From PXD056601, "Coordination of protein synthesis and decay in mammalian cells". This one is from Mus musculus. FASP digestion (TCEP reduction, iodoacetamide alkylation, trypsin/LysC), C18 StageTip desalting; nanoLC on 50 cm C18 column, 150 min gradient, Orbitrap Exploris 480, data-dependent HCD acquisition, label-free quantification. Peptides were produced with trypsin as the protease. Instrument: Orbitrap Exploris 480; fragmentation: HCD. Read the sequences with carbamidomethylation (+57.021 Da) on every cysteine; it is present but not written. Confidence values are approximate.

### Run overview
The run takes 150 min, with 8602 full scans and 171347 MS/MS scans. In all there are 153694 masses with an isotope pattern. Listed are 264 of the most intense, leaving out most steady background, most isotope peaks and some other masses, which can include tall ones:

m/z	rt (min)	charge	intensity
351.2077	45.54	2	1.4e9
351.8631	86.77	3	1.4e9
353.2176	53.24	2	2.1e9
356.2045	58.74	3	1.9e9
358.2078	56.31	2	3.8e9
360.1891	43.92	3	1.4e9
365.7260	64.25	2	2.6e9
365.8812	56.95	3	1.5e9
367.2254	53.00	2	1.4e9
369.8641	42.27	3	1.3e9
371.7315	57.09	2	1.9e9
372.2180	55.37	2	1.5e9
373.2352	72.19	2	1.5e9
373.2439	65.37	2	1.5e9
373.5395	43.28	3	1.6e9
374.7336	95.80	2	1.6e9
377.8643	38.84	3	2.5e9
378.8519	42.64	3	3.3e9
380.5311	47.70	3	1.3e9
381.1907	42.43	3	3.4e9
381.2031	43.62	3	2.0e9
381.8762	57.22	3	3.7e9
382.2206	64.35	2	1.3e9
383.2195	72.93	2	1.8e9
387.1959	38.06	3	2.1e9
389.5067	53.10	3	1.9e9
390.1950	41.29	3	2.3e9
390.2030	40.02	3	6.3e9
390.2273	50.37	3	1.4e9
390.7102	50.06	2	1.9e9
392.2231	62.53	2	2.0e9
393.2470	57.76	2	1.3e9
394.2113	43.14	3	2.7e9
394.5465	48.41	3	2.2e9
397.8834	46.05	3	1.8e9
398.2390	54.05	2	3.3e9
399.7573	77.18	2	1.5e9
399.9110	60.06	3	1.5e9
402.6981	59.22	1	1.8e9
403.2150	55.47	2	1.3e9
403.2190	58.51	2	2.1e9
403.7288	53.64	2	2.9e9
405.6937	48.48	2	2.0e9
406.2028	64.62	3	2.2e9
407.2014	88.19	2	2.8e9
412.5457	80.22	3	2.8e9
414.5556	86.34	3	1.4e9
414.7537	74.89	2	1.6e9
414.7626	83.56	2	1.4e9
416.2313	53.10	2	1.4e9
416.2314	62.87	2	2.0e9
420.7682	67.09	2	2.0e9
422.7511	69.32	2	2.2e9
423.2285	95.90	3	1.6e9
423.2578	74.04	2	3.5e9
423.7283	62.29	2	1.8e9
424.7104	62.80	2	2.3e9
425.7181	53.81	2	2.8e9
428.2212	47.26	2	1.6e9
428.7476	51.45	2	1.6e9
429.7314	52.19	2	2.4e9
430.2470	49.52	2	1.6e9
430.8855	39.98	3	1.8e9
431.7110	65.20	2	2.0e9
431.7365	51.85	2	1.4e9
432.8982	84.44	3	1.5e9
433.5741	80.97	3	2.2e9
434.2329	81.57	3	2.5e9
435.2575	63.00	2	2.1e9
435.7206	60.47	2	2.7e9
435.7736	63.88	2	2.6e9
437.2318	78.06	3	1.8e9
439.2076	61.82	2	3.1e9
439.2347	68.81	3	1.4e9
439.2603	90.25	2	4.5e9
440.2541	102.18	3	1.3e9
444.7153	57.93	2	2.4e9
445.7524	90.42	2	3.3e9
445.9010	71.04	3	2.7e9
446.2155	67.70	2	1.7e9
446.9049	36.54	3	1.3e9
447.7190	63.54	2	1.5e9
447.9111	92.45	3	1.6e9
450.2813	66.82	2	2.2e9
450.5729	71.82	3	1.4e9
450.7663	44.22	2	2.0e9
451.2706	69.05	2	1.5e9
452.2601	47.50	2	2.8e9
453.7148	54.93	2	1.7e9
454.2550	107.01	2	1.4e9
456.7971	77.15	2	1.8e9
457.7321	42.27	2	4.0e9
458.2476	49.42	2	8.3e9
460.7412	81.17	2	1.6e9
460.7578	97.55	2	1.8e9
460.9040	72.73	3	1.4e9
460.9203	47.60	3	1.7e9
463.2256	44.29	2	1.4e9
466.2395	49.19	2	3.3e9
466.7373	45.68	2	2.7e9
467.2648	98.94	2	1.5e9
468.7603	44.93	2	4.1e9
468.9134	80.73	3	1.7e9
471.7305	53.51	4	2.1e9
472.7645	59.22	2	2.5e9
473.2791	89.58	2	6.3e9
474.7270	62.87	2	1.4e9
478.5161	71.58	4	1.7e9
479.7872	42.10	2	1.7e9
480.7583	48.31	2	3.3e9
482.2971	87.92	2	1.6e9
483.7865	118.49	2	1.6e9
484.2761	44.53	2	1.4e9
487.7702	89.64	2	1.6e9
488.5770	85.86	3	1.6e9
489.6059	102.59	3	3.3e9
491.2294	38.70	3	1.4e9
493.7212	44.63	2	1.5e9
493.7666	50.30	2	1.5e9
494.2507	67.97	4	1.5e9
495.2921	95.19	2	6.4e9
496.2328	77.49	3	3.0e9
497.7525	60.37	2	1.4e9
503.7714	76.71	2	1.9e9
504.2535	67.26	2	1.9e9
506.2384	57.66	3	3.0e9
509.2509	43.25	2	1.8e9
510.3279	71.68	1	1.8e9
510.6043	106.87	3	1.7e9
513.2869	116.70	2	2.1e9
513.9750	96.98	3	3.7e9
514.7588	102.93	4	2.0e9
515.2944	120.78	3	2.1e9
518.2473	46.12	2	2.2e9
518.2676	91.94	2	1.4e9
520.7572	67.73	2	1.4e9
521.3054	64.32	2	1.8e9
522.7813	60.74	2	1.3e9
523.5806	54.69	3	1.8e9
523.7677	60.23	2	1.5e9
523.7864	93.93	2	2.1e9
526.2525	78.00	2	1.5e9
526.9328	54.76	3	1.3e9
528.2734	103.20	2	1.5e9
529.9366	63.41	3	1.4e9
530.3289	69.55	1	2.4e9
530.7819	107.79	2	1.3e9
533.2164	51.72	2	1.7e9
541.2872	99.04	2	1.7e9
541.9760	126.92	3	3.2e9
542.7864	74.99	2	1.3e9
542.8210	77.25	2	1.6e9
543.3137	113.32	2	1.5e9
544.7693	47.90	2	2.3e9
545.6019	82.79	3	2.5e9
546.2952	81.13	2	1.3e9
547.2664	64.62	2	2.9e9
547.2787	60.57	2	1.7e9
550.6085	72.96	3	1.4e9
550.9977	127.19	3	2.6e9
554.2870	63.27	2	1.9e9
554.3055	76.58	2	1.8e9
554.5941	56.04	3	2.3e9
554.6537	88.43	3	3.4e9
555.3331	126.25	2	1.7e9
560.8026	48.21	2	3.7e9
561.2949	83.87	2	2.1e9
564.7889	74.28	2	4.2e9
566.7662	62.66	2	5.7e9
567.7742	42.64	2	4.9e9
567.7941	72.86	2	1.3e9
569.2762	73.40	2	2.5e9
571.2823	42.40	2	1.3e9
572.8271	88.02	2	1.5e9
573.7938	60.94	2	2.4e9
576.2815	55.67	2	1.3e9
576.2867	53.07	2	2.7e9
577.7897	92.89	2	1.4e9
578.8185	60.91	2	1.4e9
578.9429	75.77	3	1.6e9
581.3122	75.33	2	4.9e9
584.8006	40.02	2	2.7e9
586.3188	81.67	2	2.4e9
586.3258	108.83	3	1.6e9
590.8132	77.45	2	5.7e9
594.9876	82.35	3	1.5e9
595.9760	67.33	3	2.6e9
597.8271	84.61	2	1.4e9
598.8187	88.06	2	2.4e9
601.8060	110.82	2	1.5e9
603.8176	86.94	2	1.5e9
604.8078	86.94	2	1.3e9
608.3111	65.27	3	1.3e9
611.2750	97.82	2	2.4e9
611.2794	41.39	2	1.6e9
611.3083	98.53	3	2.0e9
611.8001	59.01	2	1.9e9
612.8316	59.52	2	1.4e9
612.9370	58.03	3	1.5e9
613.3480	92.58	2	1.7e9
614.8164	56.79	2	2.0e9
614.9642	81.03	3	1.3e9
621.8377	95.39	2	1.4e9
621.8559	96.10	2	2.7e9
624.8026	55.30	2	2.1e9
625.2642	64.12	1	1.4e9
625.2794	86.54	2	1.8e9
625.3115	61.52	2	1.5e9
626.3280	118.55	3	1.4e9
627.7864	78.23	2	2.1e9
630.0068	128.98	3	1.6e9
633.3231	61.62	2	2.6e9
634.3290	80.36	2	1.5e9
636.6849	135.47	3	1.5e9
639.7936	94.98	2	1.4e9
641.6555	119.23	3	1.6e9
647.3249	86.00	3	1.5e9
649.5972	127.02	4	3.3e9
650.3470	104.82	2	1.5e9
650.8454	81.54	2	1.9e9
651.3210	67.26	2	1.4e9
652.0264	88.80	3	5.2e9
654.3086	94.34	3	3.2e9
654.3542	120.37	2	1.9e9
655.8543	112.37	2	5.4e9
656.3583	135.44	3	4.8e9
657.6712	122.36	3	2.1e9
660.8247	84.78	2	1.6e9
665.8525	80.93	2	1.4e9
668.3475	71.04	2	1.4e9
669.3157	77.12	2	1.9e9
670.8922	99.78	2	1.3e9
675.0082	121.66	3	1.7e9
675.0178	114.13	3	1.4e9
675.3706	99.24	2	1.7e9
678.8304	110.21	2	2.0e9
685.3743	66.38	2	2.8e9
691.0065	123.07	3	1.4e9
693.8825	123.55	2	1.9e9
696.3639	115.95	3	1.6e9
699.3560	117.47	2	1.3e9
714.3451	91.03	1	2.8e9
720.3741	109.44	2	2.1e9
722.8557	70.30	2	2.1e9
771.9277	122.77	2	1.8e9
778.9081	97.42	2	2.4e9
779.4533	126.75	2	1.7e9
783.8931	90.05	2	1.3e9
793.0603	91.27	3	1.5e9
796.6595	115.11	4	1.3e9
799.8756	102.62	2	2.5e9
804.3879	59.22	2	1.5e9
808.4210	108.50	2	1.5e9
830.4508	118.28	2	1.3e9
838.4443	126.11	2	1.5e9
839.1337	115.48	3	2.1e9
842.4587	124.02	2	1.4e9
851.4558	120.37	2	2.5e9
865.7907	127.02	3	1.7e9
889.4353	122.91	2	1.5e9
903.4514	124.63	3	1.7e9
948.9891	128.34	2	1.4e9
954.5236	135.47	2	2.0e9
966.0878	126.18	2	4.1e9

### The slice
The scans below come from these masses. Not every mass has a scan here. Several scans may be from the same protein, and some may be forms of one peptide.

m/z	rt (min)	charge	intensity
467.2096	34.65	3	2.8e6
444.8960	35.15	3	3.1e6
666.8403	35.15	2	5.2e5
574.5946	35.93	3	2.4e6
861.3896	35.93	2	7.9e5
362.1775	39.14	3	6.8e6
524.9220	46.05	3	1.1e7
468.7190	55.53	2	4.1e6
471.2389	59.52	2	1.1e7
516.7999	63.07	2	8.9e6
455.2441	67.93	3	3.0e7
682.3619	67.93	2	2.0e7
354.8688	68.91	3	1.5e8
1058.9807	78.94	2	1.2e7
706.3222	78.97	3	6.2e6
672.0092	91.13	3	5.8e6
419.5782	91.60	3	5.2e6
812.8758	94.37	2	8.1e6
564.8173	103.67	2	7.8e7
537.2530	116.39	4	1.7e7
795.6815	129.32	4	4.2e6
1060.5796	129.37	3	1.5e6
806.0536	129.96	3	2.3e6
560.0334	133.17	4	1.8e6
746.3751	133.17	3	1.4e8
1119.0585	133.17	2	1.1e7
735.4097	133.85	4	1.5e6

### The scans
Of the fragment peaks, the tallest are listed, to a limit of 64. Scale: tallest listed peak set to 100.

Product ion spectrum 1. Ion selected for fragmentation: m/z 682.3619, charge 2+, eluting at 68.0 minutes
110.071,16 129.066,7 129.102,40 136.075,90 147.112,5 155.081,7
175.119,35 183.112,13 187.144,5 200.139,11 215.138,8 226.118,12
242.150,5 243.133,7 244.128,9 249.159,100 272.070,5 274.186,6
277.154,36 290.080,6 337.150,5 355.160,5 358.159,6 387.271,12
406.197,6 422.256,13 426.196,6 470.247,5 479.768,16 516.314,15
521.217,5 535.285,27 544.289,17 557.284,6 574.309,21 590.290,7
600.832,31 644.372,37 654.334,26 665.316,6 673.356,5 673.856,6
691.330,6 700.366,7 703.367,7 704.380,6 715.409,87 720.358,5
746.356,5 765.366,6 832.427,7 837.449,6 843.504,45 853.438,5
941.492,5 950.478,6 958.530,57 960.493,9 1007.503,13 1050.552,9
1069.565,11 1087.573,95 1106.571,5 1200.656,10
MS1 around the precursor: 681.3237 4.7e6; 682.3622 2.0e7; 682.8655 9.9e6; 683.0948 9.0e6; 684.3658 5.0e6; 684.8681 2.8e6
Candidate sequences:
1) YLEDKAQELVR | 99%
From: Laminin subunit beta-1 (Lamb1, P02469)
Ions assigned:
- 249.16: a2
- 1087.57: y9
- 136.08: Y immonium
- 715.41: y6
- 958.53: y8
- 843.50: y7
- 644.37: y5
- 277.15: b2
- 175.12: y1
- 600.83: y10^2+
- 535.29: y9-H2O^2+
- 544.29: y9^2+
- 479.77: y8^2+
- 516.31: y4
- 422.26: y7^2+
- 387.27: y3
- 200.14: int. KA
- 1069.57: y9-H2O
- 1200.66: y10
- 244.13: int. DK
- 215.14: int. LE-CO
- 243.13: int. LE
- 358.16: int. LED
- 673.86: p-NH3^2+
- 274.19: y2
- 406.20: b3
- 673.36: p-H2O^2+
- 720.36: b6
Probable second peptide in the scan: QVEVTVHKGDQCQLVGPAQPSHWK [z=4] - y1 147.11, y3 470.25, y4 557.28, y5 654.33, y8 950.48, y9 1007.50, y10 1106.57

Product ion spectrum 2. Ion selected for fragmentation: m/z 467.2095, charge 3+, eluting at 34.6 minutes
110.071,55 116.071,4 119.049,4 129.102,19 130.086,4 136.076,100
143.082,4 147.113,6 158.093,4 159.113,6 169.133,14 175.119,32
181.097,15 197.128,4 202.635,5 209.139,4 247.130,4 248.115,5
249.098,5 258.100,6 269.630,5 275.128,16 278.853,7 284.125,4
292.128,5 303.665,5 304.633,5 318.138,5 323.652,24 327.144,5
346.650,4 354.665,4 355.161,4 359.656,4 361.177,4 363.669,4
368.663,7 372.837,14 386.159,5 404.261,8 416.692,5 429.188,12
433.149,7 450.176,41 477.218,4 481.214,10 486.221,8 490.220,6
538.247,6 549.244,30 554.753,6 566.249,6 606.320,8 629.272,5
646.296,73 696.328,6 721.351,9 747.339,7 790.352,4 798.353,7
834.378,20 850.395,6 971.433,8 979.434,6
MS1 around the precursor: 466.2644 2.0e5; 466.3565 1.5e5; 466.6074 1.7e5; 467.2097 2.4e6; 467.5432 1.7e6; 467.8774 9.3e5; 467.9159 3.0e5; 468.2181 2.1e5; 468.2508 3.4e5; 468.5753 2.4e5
Candidate sequences:
1) YQHHSTPVCDR | 99%
From: Forkhead box protein F2 (Foxf2, O54743)
Ions assigned:
- 136.08: Y immonium
- 646.30: y5
- 110.07: H immonium
- 450.18: y3
- 175.12: y1
- 549.24: y4
- 323.65: y5^2+
- 834.38: y7
- 275.13: y4^2+
- 169.13: int. PV-CO
- 429.19: b3
- 486.22: y8^2+
- 971.43: y8
- 433.15: y3-NH3
- 747.34: y6
- 368.66: b6-H2O^2+
- 554.75: y9^2+
- 566.25: b4
- 327.14: b5^2+
- 318.14: b5-H2O^2+
- 629.27: y5-NH3
- 292.13: b2
- 477.22: y8-H2O^2+
- 197.13: int. PV
- 158.09: y1-NH3
Probable second peptide in the scan: M[Oxidation]SSVEEDSDTKR [z=3] - y3 404.26, y5 606.32, y6 721.35, y8 979.43

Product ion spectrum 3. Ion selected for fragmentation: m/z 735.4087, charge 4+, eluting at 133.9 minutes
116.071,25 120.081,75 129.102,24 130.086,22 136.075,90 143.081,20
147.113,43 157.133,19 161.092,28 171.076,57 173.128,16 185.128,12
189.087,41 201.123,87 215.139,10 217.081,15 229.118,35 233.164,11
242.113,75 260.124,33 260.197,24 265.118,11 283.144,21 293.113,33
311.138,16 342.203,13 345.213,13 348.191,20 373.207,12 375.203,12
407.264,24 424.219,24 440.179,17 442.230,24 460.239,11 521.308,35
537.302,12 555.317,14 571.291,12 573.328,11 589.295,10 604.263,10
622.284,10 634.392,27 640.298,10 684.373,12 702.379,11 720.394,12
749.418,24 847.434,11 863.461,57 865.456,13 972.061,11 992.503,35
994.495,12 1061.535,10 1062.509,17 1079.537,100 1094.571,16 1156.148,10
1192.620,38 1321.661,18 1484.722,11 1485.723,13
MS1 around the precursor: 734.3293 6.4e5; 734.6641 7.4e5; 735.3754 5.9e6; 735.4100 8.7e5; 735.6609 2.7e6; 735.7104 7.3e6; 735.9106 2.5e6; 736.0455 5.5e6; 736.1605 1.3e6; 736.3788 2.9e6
Candidate sequences:
1) DILAQSPAAEPLKNIGILFEEAEKLTK | 90%
From: Laminin subunit beta-1 (Lamb1, P02469)
Ions assigned:
- 201.12: a2
- 120.08: F immonium
- 147.11: y1
- 229.12: b2
- 116.07: y2-NH3^2+
- 129.10: y1-H2O
- 130.09: y1-NH3
- 1094.57: y9
- 342.20: b3
- 345.21: y6^2+
- 972.06: y17^2+
- 1156.15: y21^2+
Probable second peptide in the scan: STAISLFYELSENDLNFIK [z=3] - b2 189.09, b3 260.12, y2 260.20, b4 373.21, y3 407.26, b5 460.24, y4 521.31, y5 634.39, b7 720.39, y6 749.42, y7 863.46, y8 992.50, y9 1079.54, y10 1192.62, y11 1321.66, y12 1484.72

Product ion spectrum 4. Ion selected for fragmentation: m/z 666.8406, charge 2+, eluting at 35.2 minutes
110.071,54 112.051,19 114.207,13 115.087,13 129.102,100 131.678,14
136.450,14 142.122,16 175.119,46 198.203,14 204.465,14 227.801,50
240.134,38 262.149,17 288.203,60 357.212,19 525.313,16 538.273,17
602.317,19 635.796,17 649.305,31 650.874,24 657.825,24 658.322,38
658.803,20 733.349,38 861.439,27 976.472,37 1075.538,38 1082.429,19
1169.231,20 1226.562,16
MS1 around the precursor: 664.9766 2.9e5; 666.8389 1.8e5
Candidate sequences:
1) EKVDKSNEDLR | 99%
From: Laminin subunit beta-1 (Lamb1, P02469)
Ions assigned:
- 288.20: y2
- 175.12: y1
- 240.13: b2-H2O
- 733.35: y6
- 1075.54: y9
- 976.47: y8
- 861.44: y7
- 357.21: b3
- 602.32: y10^2+
- 538.27: y9^2+

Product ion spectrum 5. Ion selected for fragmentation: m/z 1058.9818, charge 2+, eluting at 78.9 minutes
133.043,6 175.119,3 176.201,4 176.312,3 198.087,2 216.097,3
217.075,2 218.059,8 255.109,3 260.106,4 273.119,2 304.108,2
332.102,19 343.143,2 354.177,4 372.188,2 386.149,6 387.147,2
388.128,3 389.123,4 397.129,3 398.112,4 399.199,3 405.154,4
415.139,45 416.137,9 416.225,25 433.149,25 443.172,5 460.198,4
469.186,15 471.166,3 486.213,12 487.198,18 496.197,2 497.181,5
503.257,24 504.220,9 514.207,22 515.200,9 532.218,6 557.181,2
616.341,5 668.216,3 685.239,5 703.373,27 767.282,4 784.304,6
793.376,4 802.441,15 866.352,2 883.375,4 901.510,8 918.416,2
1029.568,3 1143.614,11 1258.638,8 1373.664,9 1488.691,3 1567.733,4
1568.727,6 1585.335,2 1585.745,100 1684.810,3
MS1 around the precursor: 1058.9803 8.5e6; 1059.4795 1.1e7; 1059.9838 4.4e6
Candidate sequences:
1) CGNTVPDDDNQVVSLSPGSR | 99%
From: Laminin subunit beta-1 (Lamb1, P02469)
Ions assigned:
- 1585.75: y15
- 415.14: b4-H2O
- 703.37: y7
- 416.23: y4
- 433.15: b4
- 503.26: y5
- 514.21: b5-H2O
- 332.10: b3
- 802.44: y8
- 1143.61: y11
- 504.22: a5
- 1373.66: y13
- 218.06: b2
- 1258.64: y12
- 901.51: y9
- 532.22: b5
- 133.04: a1
- 1568.73: y15-NH3
- 685.24: int. PDDDNQ
- 616.34: y6
- 793.38: y15^2+
- 405.15: a4
- 1567.73: y15-H2O
- 255.11: int. GNT-H2O
- 1684.81: y16
- 1029.57: y10
- 216.10: int. NT
- 175.12: y1
- 399.20: y4-NH3
- 1488.69: y14
- 273.12: int. GNT
- 304.11: a3
- 557.18: int. PDDDN
- 372.19: int. GNTV
- 198.09: int. NT-H2O

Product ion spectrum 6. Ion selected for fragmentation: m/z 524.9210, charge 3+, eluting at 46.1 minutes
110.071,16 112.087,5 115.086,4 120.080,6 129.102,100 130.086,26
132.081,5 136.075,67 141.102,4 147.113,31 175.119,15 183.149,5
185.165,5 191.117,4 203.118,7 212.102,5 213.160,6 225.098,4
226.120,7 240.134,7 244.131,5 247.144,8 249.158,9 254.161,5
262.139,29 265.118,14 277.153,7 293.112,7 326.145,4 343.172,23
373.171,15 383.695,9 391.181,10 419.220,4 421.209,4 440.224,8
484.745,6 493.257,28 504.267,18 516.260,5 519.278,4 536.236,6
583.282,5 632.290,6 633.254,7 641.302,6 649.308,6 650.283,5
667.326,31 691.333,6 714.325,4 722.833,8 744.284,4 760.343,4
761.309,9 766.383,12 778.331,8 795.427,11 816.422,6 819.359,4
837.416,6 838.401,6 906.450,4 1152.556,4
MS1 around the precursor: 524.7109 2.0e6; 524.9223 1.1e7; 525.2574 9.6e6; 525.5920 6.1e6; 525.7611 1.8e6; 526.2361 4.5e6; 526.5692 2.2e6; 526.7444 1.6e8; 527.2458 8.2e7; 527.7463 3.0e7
Candidate sequences:
1) KYEDNQKYLEDK | 99%
From: Laminin subunit beta-1 (Lamb1, P02469)
Ions assigned:
- 129.10: y1-H2O
- 136.08: Y immonium
- 147.11: y1
- 667.33: y5
- 262.14: y2
- 130.09: y1-NH3
- 504.27: y4
- 373.17: y3-H2O
- 265.12: int. YE-CO
- 795.43: y6
- 391.18: y3
- 761.31: b6-NH3
- 249.16: int. YL-CO
- 722.83: y11^2+
- 778.33: b6
- 277.15: int. YL
- 293.11: int. YE
- 633.25: b5-NH3
- 536.24: b4
- 641.30: y10^2+
- 632.29: y10-H2O^2+
- 244.13: y2-H2O
- 650.28: b5
- 583.28: b9-NH3^2+
- 906.45: y7-NH3
- 421.21: b3
- 714.33: y11-NH3^2+
- 1152.56: y9

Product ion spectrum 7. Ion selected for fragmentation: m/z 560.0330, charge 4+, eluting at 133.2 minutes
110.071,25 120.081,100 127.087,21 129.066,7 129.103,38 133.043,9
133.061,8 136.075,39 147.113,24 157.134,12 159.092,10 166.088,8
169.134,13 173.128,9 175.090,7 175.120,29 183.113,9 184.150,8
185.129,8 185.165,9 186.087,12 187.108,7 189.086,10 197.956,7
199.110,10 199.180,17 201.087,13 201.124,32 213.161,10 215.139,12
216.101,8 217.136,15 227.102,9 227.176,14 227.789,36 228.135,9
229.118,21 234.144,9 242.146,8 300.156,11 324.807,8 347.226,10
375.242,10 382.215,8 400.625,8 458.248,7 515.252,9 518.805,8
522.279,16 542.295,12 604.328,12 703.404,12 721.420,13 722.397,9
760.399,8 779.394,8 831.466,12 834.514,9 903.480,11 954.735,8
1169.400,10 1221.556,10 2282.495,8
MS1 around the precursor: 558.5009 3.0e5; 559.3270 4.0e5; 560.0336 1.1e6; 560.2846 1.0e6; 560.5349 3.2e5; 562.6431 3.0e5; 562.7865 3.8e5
Candidate sequences:
1) AMDFDRDVLSALAEVEQLSK | 90%
From: Laminin subunit beta-1 (Lamb1, P02469)
Ions assigned:
- 120.08: F immonium
- 129.10: y1-H2O
- 147.11: y1
- 604.33: y5
- 703.40: y6
- 300.16: int. AEV
- 903.48: y8
- 1221.56: b11
- 347.23: y3
- 234.14: y2
- 175.09: a2

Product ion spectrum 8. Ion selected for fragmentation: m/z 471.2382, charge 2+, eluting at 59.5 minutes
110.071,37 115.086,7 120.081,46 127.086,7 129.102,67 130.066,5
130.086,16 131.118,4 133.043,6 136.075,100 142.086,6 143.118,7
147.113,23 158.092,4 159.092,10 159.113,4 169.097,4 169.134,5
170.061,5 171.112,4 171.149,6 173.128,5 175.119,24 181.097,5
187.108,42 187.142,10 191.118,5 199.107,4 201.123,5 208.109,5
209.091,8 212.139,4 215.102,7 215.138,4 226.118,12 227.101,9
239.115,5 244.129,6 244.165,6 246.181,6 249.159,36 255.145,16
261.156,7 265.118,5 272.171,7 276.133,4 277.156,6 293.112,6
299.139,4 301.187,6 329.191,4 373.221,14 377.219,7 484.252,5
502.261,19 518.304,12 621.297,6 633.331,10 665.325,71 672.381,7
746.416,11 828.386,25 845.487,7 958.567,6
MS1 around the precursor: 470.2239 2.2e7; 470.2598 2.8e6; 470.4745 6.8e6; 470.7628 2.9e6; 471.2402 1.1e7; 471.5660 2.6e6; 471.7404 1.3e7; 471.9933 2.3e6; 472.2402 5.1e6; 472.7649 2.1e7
Candidate sequences:
1) LYYETPR | 98%
From: Zinc finger TRAF-type-containing protein 1 (Zftraf1, P0DW87)
Ions assigned:
- 136.08: Y immonium
- 665.33: y5
- 249.16: a2
- 828.39: y6
- 175.12: y1
- 502.26: y4
- 255.15: y2-NH3
- 373.22: y3
- 272.17: y2
- 277.16: b2
- 484.25: y4-H2O
- 158.09: y1-NH3

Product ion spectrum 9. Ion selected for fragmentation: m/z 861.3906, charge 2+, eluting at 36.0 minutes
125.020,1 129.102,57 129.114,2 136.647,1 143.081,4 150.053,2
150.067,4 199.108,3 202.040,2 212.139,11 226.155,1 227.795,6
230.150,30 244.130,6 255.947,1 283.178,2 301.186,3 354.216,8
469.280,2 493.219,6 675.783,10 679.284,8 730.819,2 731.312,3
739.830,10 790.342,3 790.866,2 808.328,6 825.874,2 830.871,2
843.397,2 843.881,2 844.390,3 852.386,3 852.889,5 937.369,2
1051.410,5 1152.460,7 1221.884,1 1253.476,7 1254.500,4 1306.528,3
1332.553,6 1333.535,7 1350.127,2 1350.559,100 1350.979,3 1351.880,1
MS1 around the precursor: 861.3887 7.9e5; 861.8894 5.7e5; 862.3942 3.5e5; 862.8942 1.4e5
Candidate sequences:
1) AATKPTTNEEGESCAR | 99%
From: Aprataxin and PNK-like factor (Aplf, Q9D842)
Ions assigned:
- 1350.56: y12
- 230.15: int. TK
- 212.14: int. TK-H2O
- 739.83: y13^2+
- 675.78: y12^2+
- 679.28: y6
- 354.22: b4-H2O
- 1152.46: y10
- 1333.54: y12-NH3
- 808.33: y7
- 244.13: b3
- 493.22: y4
- 1332.55: y12-H2O
- 1051.41: y9
- 852.89: p-H2O^2+ 13C
- 143.08: b2
- 199.11: int. PT
- 301.19: int. ATK
- 731.31: y13-NH3^2+
- 852.39: p-H2O^2+
- 937.37: y8
- 129.11: R immonium
- 730.82: y13-H2O^2+
- 283.18: int. ATK-H2O
- 825.87: y15^2+
- 469.28: b5
- 226.16: int. KP

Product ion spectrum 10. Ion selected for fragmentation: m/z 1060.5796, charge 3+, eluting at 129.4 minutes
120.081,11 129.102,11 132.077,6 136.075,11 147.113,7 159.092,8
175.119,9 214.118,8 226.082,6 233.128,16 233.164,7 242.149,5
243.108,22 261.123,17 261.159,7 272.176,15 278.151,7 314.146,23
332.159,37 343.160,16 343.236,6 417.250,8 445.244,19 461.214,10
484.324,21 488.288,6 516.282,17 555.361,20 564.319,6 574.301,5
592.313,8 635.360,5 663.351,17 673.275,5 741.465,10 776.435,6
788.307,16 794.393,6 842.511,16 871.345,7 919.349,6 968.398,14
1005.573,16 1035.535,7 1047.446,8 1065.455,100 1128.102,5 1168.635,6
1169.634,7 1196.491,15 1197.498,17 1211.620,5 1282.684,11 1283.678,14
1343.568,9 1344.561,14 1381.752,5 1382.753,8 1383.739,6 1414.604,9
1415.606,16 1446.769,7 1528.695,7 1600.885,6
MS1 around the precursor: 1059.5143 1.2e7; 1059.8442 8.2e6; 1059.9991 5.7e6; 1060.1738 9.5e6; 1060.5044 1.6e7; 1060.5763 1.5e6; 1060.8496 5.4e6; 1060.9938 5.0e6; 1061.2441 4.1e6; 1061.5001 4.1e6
Candidate sequences:
1) VNEIKDILAQSPAAEPLKNIGILFEEAEK | 60%
From: Laminin subunit beta-1 (Lamb1, P02469), if the peptide is right
Ions assigned:
- 343.16: b3
- 129.10: y1-H2O
- 120.08: F immonium
- 214.12: b2
- 147.11: y1
- 1035.54: y9
- 1600.89: y14
- 1128.10: y21^2+
Probable second peptide in the scan: LFPYALAFMPPGYEEDMK [z=2] - b2 261.16, y2 278.15, b5 592.31, b7 776.44, y7 871.35, y8 968.40, y9 1065.46, y10 1196.49, y11 1343.57, y12 1414.60

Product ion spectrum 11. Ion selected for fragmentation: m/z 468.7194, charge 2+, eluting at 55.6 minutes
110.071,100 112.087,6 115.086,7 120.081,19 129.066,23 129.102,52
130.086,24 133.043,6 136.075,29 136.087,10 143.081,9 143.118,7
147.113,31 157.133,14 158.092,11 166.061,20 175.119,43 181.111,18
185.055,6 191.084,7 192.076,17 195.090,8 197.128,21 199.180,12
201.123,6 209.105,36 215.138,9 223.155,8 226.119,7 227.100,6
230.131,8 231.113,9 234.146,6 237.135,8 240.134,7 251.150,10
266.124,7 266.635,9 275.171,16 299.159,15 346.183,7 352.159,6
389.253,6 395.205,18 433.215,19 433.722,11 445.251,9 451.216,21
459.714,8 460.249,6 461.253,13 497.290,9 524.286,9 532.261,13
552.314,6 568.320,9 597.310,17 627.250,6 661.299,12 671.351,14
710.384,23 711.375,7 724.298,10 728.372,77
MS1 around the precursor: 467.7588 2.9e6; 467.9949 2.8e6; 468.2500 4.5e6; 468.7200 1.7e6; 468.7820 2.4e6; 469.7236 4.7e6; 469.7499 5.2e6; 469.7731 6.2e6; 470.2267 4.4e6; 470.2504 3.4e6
Candidate sequences:
1) QFEHGYR | 60%
From: Transmembrane 9 superfamily member 4 (Tm9sf4, Q8BH24), if the peptide is right
Ions assigned:
- 110.07: H immonium
- 175.12: y1
- 136.08: Y immonium
- 120.08: F immonium
- 395.21: y3
- 532.26: y4
- 661.30: y5
- 158.09: y1-NH3
- 266.64: y4^2+
- 459.71: p-H2O^2+
- 112.09: R-NH3 immonium

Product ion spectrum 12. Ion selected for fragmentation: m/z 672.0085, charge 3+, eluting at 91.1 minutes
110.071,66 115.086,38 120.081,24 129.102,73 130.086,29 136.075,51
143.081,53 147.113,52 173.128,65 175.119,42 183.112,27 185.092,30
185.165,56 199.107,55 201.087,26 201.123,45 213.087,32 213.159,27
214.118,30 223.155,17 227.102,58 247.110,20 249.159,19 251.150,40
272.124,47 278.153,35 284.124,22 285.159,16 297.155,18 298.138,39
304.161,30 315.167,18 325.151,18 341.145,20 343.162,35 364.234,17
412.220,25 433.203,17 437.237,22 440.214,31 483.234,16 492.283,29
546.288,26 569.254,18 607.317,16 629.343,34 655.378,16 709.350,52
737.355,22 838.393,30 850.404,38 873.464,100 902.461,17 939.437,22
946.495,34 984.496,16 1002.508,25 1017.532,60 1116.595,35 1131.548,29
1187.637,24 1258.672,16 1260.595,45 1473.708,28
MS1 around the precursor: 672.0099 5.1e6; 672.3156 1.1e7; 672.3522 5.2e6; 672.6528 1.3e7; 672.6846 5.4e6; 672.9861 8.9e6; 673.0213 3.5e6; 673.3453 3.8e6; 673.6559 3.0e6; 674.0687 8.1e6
Candidate sequences:
1) AAEAAEAAAAAVAAGSGKLEER | 99%
From: Zinc finger TRAF-type-containing protein 1 (Zftraf1, P0DW87)
Ions assigned:
- 1017.53: y10
- 143.08: b2
- 272.12: b3
- 175.12: y1
- 115.09: a2
- 343.16: b4
- 1116.60: y11
- 946.50: y9
- 304.16: y2
- 214.12: int. AAA
- 546.29: y4
- 1187.64: y12
- 325.15: b4-H2O
- 315.17: a4
- 433.20: y3
- 1258.67: y13

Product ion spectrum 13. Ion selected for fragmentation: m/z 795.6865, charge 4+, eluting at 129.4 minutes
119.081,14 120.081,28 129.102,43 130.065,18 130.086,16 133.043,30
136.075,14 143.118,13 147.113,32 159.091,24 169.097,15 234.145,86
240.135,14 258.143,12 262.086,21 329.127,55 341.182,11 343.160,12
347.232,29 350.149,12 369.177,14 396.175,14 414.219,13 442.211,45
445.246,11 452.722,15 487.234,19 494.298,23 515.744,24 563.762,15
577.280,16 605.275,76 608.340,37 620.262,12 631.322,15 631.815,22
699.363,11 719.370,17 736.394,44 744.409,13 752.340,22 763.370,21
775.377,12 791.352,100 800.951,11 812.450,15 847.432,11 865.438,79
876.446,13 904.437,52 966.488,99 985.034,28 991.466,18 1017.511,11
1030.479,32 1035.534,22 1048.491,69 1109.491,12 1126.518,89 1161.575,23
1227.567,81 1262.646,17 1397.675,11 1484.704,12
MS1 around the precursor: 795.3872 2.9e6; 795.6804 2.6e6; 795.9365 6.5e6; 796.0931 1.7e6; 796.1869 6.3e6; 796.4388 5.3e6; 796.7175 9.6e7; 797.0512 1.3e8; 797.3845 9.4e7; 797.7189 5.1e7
Candidate sequences:
1) VNEIKDILAQSPAAEPLKNIGILFEEAEK | 90%
From: Laminin subunit beta-1 (Lamb1, P02469)
Ions assigned:
- 865.44: y7
- 605.28: y5
- 129.10: y1-H2O
- 147.11: y1
- 120.08: F immonium
- 985.03: y18^2+
- 1035.53: y9
- 752.34: y6
- 1262.65: y11
- 130.09: y1-NH3
- 812.45: b7
- 369.18: int. PAAE
- 240.14: int. PAA
- 343.16: b3
- 258.14: y2-H2O
- 800.95: y14^2+
- 1017.51: y9-H2O
- 699.36: b6
- 341.18: b6-H2O^2+

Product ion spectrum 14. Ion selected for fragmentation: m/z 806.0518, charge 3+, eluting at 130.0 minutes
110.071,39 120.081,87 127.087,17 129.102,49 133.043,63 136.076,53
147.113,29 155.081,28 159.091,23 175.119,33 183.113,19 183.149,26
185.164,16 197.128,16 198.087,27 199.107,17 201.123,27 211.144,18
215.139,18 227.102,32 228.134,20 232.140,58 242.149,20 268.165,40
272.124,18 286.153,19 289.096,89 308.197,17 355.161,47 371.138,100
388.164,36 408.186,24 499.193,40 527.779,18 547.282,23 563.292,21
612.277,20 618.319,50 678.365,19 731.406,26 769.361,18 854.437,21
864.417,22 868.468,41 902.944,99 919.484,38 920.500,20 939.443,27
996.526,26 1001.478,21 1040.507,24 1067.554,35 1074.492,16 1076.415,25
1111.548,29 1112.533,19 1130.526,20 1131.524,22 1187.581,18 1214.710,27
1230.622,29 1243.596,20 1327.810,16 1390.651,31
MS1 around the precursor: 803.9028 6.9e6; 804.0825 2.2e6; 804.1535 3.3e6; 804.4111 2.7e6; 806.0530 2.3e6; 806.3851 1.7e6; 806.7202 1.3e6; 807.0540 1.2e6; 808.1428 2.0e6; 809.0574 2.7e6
Candidate sequences:
1) [Gln->pyro-Glu]-QVCQLPGLFCYAQHIASIDGR | 99%
From: Mitochondrial carrier homolog 2 (Mtch2, Q791V5)
Ions assigned:
- 371.14: b3
- 902.94: y16^2+
- 289.10: int. CQ
- 120.08: F immonium
- 133.04: C(cam) immonium
- 232.14: y2
- 136.08: Y immonium
- 618.32: y6
- 868.47: y8
- 499.19: b4
- 268.17: int. LPG
- 110.07: H immonium
- 388.16: int. VCQ
- 1067.55: y10
- 175.12: y1
- 1390.65: y12
- 1230.62: y11
- 155.08: int. PG
- 201.12: int. SI
- 731.41: y7
- 183.15: int. LP-CO
- 996.53: y9
- 547.28: y5
- 612.28: b5
- 242.15: int. QL
- 1112.53: b20-H2O^2+
- 183.11: a2
- 769.36: y13^2+
- 211.14: int. LP
- 127.09: int. PG-CO

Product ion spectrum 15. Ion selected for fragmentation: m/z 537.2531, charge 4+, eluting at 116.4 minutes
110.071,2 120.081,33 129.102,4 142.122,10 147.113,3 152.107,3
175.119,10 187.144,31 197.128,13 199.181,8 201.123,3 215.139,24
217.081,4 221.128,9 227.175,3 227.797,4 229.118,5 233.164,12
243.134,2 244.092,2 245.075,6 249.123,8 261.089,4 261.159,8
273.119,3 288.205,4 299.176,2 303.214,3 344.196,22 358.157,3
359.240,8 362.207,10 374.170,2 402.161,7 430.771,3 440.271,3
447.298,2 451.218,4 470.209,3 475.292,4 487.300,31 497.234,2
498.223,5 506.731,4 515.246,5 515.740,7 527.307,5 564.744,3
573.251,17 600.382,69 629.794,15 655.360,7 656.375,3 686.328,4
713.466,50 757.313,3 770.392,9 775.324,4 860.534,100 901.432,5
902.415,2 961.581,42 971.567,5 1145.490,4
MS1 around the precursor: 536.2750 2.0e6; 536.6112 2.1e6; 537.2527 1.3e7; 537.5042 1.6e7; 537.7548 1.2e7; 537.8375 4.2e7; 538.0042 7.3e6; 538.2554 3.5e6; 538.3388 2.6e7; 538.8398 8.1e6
Candidate sequences:
1) TGNELMEILDEMDQSHRK | 99%
From: Zinc finger TRAF-type-containing protein 1 (Zftraf1, P0DW87)
Ions assigned:
- 573.25: y9^2+
- 629.79: y10^2+
- 770.39: y6
- 655.36: y5
- 515.74: y8^2+
- 402.16: b4
- 527.31: y4
- 515.25: b5
- 901.43: y7
- 498.22: b5-NH3
- 451.22: y7^2+
- 686.33: y11^2+
- 1145.49: y9
- 506.73: y8-H2O^2+
- 775.32: b7
- 129.10: y1-H2O
- 273.12: b3
- 440.27: y3
- 564.74: y9-NH3^2+
- 303.21: y2
- 757.31: b7-H2O
- 147.11: y1
- 497.23: b5-H2O
- 110.07: H immonium
Probable second peptide in the scan: ITFLLQAIR [z=2] - y1 175.12, b2 215.14, y2 288.21, y3 359.24, b3 362.21, b4 475.29, y4 487.30, y5 600.38, y6 713.47, y7 860.53, y8 961.58

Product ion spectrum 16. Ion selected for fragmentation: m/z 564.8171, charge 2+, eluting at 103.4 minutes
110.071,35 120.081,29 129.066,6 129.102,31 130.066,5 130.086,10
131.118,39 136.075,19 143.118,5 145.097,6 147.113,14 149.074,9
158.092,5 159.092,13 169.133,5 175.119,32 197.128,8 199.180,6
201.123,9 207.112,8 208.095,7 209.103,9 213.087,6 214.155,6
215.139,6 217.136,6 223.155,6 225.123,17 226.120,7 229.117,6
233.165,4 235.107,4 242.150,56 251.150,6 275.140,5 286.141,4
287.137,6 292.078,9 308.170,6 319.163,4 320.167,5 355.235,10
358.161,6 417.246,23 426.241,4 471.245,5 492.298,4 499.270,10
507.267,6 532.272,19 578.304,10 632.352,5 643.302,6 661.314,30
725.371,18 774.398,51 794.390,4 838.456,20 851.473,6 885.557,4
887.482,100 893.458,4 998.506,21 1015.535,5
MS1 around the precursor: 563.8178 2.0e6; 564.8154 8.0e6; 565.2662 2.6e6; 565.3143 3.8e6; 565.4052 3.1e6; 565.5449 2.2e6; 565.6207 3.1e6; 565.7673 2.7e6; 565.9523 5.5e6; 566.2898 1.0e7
Candidate sequences:
1) LQLLEDLER | 99%
From: Laminin subunit beta-1 (Lamb1, P02469)
Ions assigned:
- 887.48: y7
- 242.15: b2
- 774.40: y6
- 175.12: y1
- 661.31: y5
- 417.25: y3
- 998.51: y8-NH3
- 532.27: y4
- 225.12: b2-NH3
- 499.27: y8-H2O^2+
- 355.24: b3
- 201.12: int. DL-CO
- 214.16: a2
- 229.12: int. DL
- 643.30: y5-H2O
- 358.16: int. LED
- 287.14: y2-NH3
- 1015.54: y8
- 158.09: y1-NH3
- 471.25: int. LLED
Probable second peptide in the scan: MCLFAGFQR [z=2] - b2 292.08, y4 507.27, y5 578.30, y6 725.37, y7 838.46

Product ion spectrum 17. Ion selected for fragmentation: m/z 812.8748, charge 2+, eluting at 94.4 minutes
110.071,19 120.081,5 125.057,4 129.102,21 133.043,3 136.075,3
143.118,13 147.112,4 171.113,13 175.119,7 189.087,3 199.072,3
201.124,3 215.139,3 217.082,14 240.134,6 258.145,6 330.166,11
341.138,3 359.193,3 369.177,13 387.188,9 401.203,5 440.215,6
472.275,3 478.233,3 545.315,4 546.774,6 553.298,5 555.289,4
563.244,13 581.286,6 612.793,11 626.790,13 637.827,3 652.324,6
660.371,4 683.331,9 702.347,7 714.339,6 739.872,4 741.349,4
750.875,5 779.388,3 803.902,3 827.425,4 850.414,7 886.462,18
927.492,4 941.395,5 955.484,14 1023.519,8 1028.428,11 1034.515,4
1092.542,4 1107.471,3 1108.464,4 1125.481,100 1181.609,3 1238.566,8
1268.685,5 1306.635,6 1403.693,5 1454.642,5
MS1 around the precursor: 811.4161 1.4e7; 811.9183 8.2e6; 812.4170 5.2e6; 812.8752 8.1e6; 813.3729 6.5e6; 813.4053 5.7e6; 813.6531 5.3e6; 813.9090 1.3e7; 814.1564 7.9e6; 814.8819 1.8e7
Candidate sequences:
1) AVSELPSECGFCLR | 99%
From: Zinc finger TRAF-type-containing protein 1 (Zftraf1, P0DW87)
Ions assigned:
- 1125.48: y9
- 217.08: int. SE
- 171.11: b2
- 143.12: a2
- 369.18: b4-H2O
- 563.24: y9^2+
- 330.17: int. SEL
- 1028.43: y8
- 387.19: b4
- 1238.57: y10
- 175.12: y1
- 240.13: b3-H2O
- 258.15: b3
- 652.32: y5
- 941.40: y7
- 1454.64: y12
- 120.08: F immonium
- 1108.46: y9-NH3
- 133.04: C(cam) immonium
- 199.07: int. SE-H2O
- 189.09: int. SE-CO
- 1107.47: y9-H2O
- 359.19: a4
Probable second peptide in the scan: RGEIEELQHCLLQSGPPPADHPEAAETLR [z=4] - y6 660.37, b6 714.34, b7 827.43, y8 886.46, b8 955.48, y9 1023.52, b9 1092.54, y12 1306.64, y13 1403.69

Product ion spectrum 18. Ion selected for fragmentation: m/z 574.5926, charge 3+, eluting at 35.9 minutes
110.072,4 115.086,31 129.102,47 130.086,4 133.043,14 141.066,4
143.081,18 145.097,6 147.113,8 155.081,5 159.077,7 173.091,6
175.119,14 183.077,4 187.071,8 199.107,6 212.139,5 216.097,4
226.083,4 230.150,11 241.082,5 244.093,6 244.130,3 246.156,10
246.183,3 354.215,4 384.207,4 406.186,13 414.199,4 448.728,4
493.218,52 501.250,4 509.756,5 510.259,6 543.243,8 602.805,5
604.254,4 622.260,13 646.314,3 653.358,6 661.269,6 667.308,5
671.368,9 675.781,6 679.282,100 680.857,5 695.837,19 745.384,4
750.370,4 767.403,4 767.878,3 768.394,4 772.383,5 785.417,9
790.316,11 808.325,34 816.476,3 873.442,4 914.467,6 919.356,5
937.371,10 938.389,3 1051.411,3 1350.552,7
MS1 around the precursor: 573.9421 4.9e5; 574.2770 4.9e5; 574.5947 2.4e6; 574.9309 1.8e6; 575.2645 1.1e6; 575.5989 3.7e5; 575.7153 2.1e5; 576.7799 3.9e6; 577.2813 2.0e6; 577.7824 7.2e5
The same neutral mass as scan 9, in a different charge state and at about the same time. Recurring here: scan 9's b3, y4, y6, y7, y8, y9, y12 and y12^2+.
Candidate sequences:
1) AATKPTTNEEGESCAR | 90%
From: Aprataxin and PNK-like factor (Aplf, Q9D842)
Ions assigned:
- 679.28: y6
- 493.22: y4
- 808.33: y7
- 115.09: a2
- 143.08: b2
- 133.04: C(cam) immonium
- 175.12: y1
- 622.26: y5
- 406.19: y3
- 790.32: y7-H2O
- 230.15: int. TK
- 937.37: y8
- 246.16: y2
- 785.42: b8
- 671.37: b7
- 543.24: int. PTTNE
- 187.07: int. EG
- 1350.55: y12
- 159.08: int. EG-CO
- 653.36: b7-H2O
- 145.10: int. AT-CO
- 173.09: int. AT
- 199.11: int. PT
- 661.27: y6-H2O
- 675.78: y12^2+
- 244.09: int. NE
- 155.08: int. AT-H2O
- 212.14: int. TK-H2O
- 919.36: y8-H2O
- 767.40: b8-H2O
- 216.10: int. TN
- 384.21: b8-H2O^2+
- 354.22: b4-H2O
- 768.39: b8-NH3
- 448.73: b9-H2O^2+
- 226.08: int. NE-H2O
- 414.20: int. PTTN
- 604.25: y5-H2O
- 244.13: b3
- 1051.41: y9

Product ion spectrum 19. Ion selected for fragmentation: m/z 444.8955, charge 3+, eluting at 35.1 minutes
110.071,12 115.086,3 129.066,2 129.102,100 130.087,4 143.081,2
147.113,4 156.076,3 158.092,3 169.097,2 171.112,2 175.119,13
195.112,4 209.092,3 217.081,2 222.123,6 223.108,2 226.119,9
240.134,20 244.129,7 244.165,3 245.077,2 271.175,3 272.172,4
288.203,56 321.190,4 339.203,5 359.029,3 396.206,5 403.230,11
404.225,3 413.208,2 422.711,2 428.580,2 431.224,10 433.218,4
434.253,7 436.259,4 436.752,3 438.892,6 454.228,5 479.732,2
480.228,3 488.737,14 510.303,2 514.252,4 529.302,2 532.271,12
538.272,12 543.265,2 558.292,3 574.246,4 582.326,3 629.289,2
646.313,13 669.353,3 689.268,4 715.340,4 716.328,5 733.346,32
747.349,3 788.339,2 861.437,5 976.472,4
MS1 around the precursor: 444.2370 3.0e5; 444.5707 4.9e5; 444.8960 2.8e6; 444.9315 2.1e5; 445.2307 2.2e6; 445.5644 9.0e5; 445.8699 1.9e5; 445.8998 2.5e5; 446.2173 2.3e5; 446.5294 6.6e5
Same neutral mass as scan 4, in a different charge state and at about the same time. Recurring here: scan 4's y1, y2, y6, y7, y8 and y9^2+.
Candidate sequences:
1) EKVDKSNEDLR | 99%
From: Laminin subunit beta-1 (Lamb1, P02469)
Ions assigned:
- 288.20: y2
- 733.35: y6
- 240.13: b2-H2O
- 488.74: y8^2+
- 175.12: y1
- 646.31: y5
- 538.27: y9^2+
- 532.27: y4
- 403.23: y3
- 431.22: y7^2+
- 244.13: int. DK
- 438.89: p-H2O^3+
- 339.20: b3-H2O
- 454.23: b4-H2O
- 861.44: y7
- 715.34: y6-H2O
- 976.47: y8
- 480.23: y8-NH3^2+
- 669.35: b6-H2O
- 582.33: b5-H2O
- 158.09: y1-NH3
- 271.18: y2-NH3
- 629.29: y5-NH3
- 422.71: y7-NH3^2+
- 479.73: y8-H2O^2+
- 217.08: int. ED-CO
- 245.08: int. ED

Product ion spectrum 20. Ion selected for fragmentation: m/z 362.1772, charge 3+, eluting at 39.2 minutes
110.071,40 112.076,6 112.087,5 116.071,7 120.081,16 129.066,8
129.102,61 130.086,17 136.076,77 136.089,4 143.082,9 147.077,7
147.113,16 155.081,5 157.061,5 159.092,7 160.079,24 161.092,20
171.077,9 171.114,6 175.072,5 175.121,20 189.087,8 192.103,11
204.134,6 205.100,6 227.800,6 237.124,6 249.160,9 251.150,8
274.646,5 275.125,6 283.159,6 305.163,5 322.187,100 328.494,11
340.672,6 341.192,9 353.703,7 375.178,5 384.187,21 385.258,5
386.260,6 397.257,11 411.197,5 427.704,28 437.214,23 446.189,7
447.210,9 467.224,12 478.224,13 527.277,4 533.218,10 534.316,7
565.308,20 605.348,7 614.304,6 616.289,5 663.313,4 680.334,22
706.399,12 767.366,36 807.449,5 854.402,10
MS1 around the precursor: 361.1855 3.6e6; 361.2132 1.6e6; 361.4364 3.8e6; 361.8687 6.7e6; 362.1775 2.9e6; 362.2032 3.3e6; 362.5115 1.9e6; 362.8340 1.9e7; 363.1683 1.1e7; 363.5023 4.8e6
Candidate sequences:
1) TPGNTSWHGK | 90%
From: Aprataxin and PNK-like factor (Aplf, Q9D842)
Ions assigned:
- 129.10: y1-H2O
- 110.07: H immonium
- 130.09: y1-NH3
- 147.11: y1
- 328.49: y9^3+
- 341.19: y3
- 159.09: W immonium
- 204.13: y2
- 614.30: y5
- 171.11: a2
- 527.28: y4
Probable second peptide in the scan: LYTTAHHLK [z=3] - y3 397.26, y4 534.32, y5 605.35, y6 706.40, y7 807.45

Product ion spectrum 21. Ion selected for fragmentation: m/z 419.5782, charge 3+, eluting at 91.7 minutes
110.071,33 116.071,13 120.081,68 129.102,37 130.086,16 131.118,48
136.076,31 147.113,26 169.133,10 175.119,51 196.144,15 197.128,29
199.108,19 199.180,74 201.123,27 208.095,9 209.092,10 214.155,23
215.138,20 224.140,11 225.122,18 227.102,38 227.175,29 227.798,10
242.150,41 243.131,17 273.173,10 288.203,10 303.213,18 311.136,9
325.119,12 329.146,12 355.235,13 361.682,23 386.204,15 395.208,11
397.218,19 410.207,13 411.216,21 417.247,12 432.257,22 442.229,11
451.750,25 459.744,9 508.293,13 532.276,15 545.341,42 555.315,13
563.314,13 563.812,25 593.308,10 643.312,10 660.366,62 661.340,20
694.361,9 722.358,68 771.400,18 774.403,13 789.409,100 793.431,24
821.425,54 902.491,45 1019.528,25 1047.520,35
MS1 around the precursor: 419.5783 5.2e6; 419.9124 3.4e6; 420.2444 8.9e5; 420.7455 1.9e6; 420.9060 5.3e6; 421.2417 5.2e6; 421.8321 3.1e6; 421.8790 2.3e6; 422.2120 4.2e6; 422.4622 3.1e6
Relative to scan 16, the neutral mass is about 128.09 Da heavier. Shared peaks include scan 16's b2 and b3. Shifted by that mass: scan 16's y1 to 303.21 (y2 here), y3 to 545.34 (y4 here), y4 to 660.37 (y5 here), y5 to 789.41 (y6 here), y6 to 902.49 (y7 here).
Candidate sequences:
1) LQLLEDLERK | 99%
From: Laminin subunit beta-1 (Lamb1, P02469)
Ions assigned:
- 789.41: y6
- 660.37: y5
- 902.49: y7
- 545.34: y4
- 242.15: b2
- 129.10: y1-H2O
- 147.11: y1
- 563.81: y9-NH3^2+
- 451.75: y7^2+
- 214.16: a2
- 432.26: y3
- 225.12: b2-NH3
- 303.21: y2
- 771.40: y6-H2O
- 130.09: y1-NH3
- 386.20: y6-H2O^2+
- 563.31: y9-H2O^2+
- 508.29: y8^2+
- 355.24: b3
- 224.14: b2-H2O
- 395.21: y6^2+
- 273.17: y4^2+

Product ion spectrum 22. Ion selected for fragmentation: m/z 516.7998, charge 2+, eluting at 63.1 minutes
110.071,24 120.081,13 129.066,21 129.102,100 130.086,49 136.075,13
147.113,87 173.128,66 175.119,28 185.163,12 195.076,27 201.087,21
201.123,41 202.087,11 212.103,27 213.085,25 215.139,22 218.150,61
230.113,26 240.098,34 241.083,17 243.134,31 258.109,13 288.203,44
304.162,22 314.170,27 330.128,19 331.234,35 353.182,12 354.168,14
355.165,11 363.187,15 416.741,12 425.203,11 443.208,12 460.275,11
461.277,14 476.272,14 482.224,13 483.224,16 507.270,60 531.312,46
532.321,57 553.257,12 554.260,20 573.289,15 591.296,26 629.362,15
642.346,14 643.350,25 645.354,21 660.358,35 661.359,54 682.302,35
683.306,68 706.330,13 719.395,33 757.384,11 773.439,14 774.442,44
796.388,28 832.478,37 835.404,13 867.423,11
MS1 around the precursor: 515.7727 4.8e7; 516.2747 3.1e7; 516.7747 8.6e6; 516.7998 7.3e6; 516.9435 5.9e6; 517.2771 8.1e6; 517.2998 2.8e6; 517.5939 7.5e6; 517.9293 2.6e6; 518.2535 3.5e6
Candidate sequences:
1) SLLKDISEK | 99%
From: Laminin subunit beta-1 (Lamb1, P02469)
Ions assigned:
- 129.10: y1-H2O
- 147.11: y1
- 173.13: a2
- 130.09: y1-NH3
- 201.12: b2
- 832.48: y7
- 719.40: y6
- 591.30: y5
- 363.19: y3
- 573.29: y5-H2O
- 476.27: y4
- 416.74: y7^2+
Probable second peptide in the scan: QELEAELAK [z=2] - y2 218.15, b2 258.11, y3 331.23, y4 460.28, y5 531.31, y6 660.36, y7 773.44

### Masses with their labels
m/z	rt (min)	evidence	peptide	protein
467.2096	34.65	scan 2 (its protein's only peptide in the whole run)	YQHHSTPVCDR	Foxf2 (rests on one peptide)
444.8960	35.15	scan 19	EKVDKSNEDLR	Lamb1
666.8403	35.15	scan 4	EKVDKSNEDLR	Lamb1
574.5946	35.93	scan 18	AATKPTTNEEGESCAR	Aplf
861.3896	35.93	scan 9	AATKPTTNEEGESCAR	Aplf
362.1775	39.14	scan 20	TPGNTSWHGK	Aplf
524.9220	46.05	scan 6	KYEDNQKYLEDK	Lamb1
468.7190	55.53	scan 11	QFEHGYR (uncertain)	Tm9sf4, if the peptide is right
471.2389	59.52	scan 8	LYYETPR	Zftraf1
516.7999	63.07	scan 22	SLLKDISEK	Lamb1
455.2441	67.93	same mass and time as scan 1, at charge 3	YLEDKAQELVR	Lamb1
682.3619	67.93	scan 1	YLEDKAQELVR	Lamb1
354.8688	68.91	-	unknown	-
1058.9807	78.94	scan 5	CGNTVPDDDNQVVSLSPGSR	Lamb1
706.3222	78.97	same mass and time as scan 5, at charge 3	CGNTVPDDDNQVVSLSPGSR	Lamb1
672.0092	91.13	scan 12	AAEAAEAAAAAVAAGSGKLEER	Zftraf1
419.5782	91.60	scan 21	LQLLEDLERK	Lamb1
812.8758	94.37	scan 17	AVSELPSECGFCLR	Zftraf1
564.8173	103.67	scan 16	LQLLEDLER	Lamb1
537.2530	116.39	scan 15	TGNELMEILDEMDQSHRK	Zftraf1
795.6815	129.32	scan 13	VNEIKDILAQSPAAEPLKNIGILFEEAEK	Lamb1
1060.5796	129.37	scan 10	VNEIKDILAQSPAAEPLKNIGILFEEAEK (uncertain)	Lamb1, if the peptide is right
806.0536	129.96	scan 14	[Gln->pyro-Glu]-QVCQLPGLFCYAQHIASIDGR	Mtch2
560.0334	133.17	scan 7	AMDFDRDVLSALAEVEQLSK	Lamb1
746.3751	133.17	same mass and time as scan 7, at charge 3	AMDFDRDVLSALAEVEQLSK	Lamb1
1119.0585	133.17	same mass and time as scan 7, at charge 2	AMDFDRDVLSALAEVEQLSK	Lamb1
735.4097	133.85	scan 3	DILAQSPAAEPLKNIGILFEEAEKLTK	Lamb1

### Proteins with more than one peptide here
- Scans 1, 3, 4, 5, 6, 7, 13, 16, 19, 21 and 22: 10 peptides of Laminin subunit beta-1 (Lamb1, P02469). These scans cover residues 643-662, 1227-1258, 1444-1463, 1491-1501, 1737-1763 and 1770-1778 of its 1786 residues. Scan 10 may belong here too.
- Scans 8, 12, 15 and 17: 4 peptides of Zinc finger TRAF-type-containing protein 1 (Zftraf1, P0DW87). These scans cover residues 78-99, 168-181, 232-249 and 285-291 of its 399 residues.
- Scans 9, 18 and 20: 2 peptides of Aprataxin and PNK-like factor (Aplf, Q9D842). These scans cover residues 225-234 and 310-325 of its 499 residues.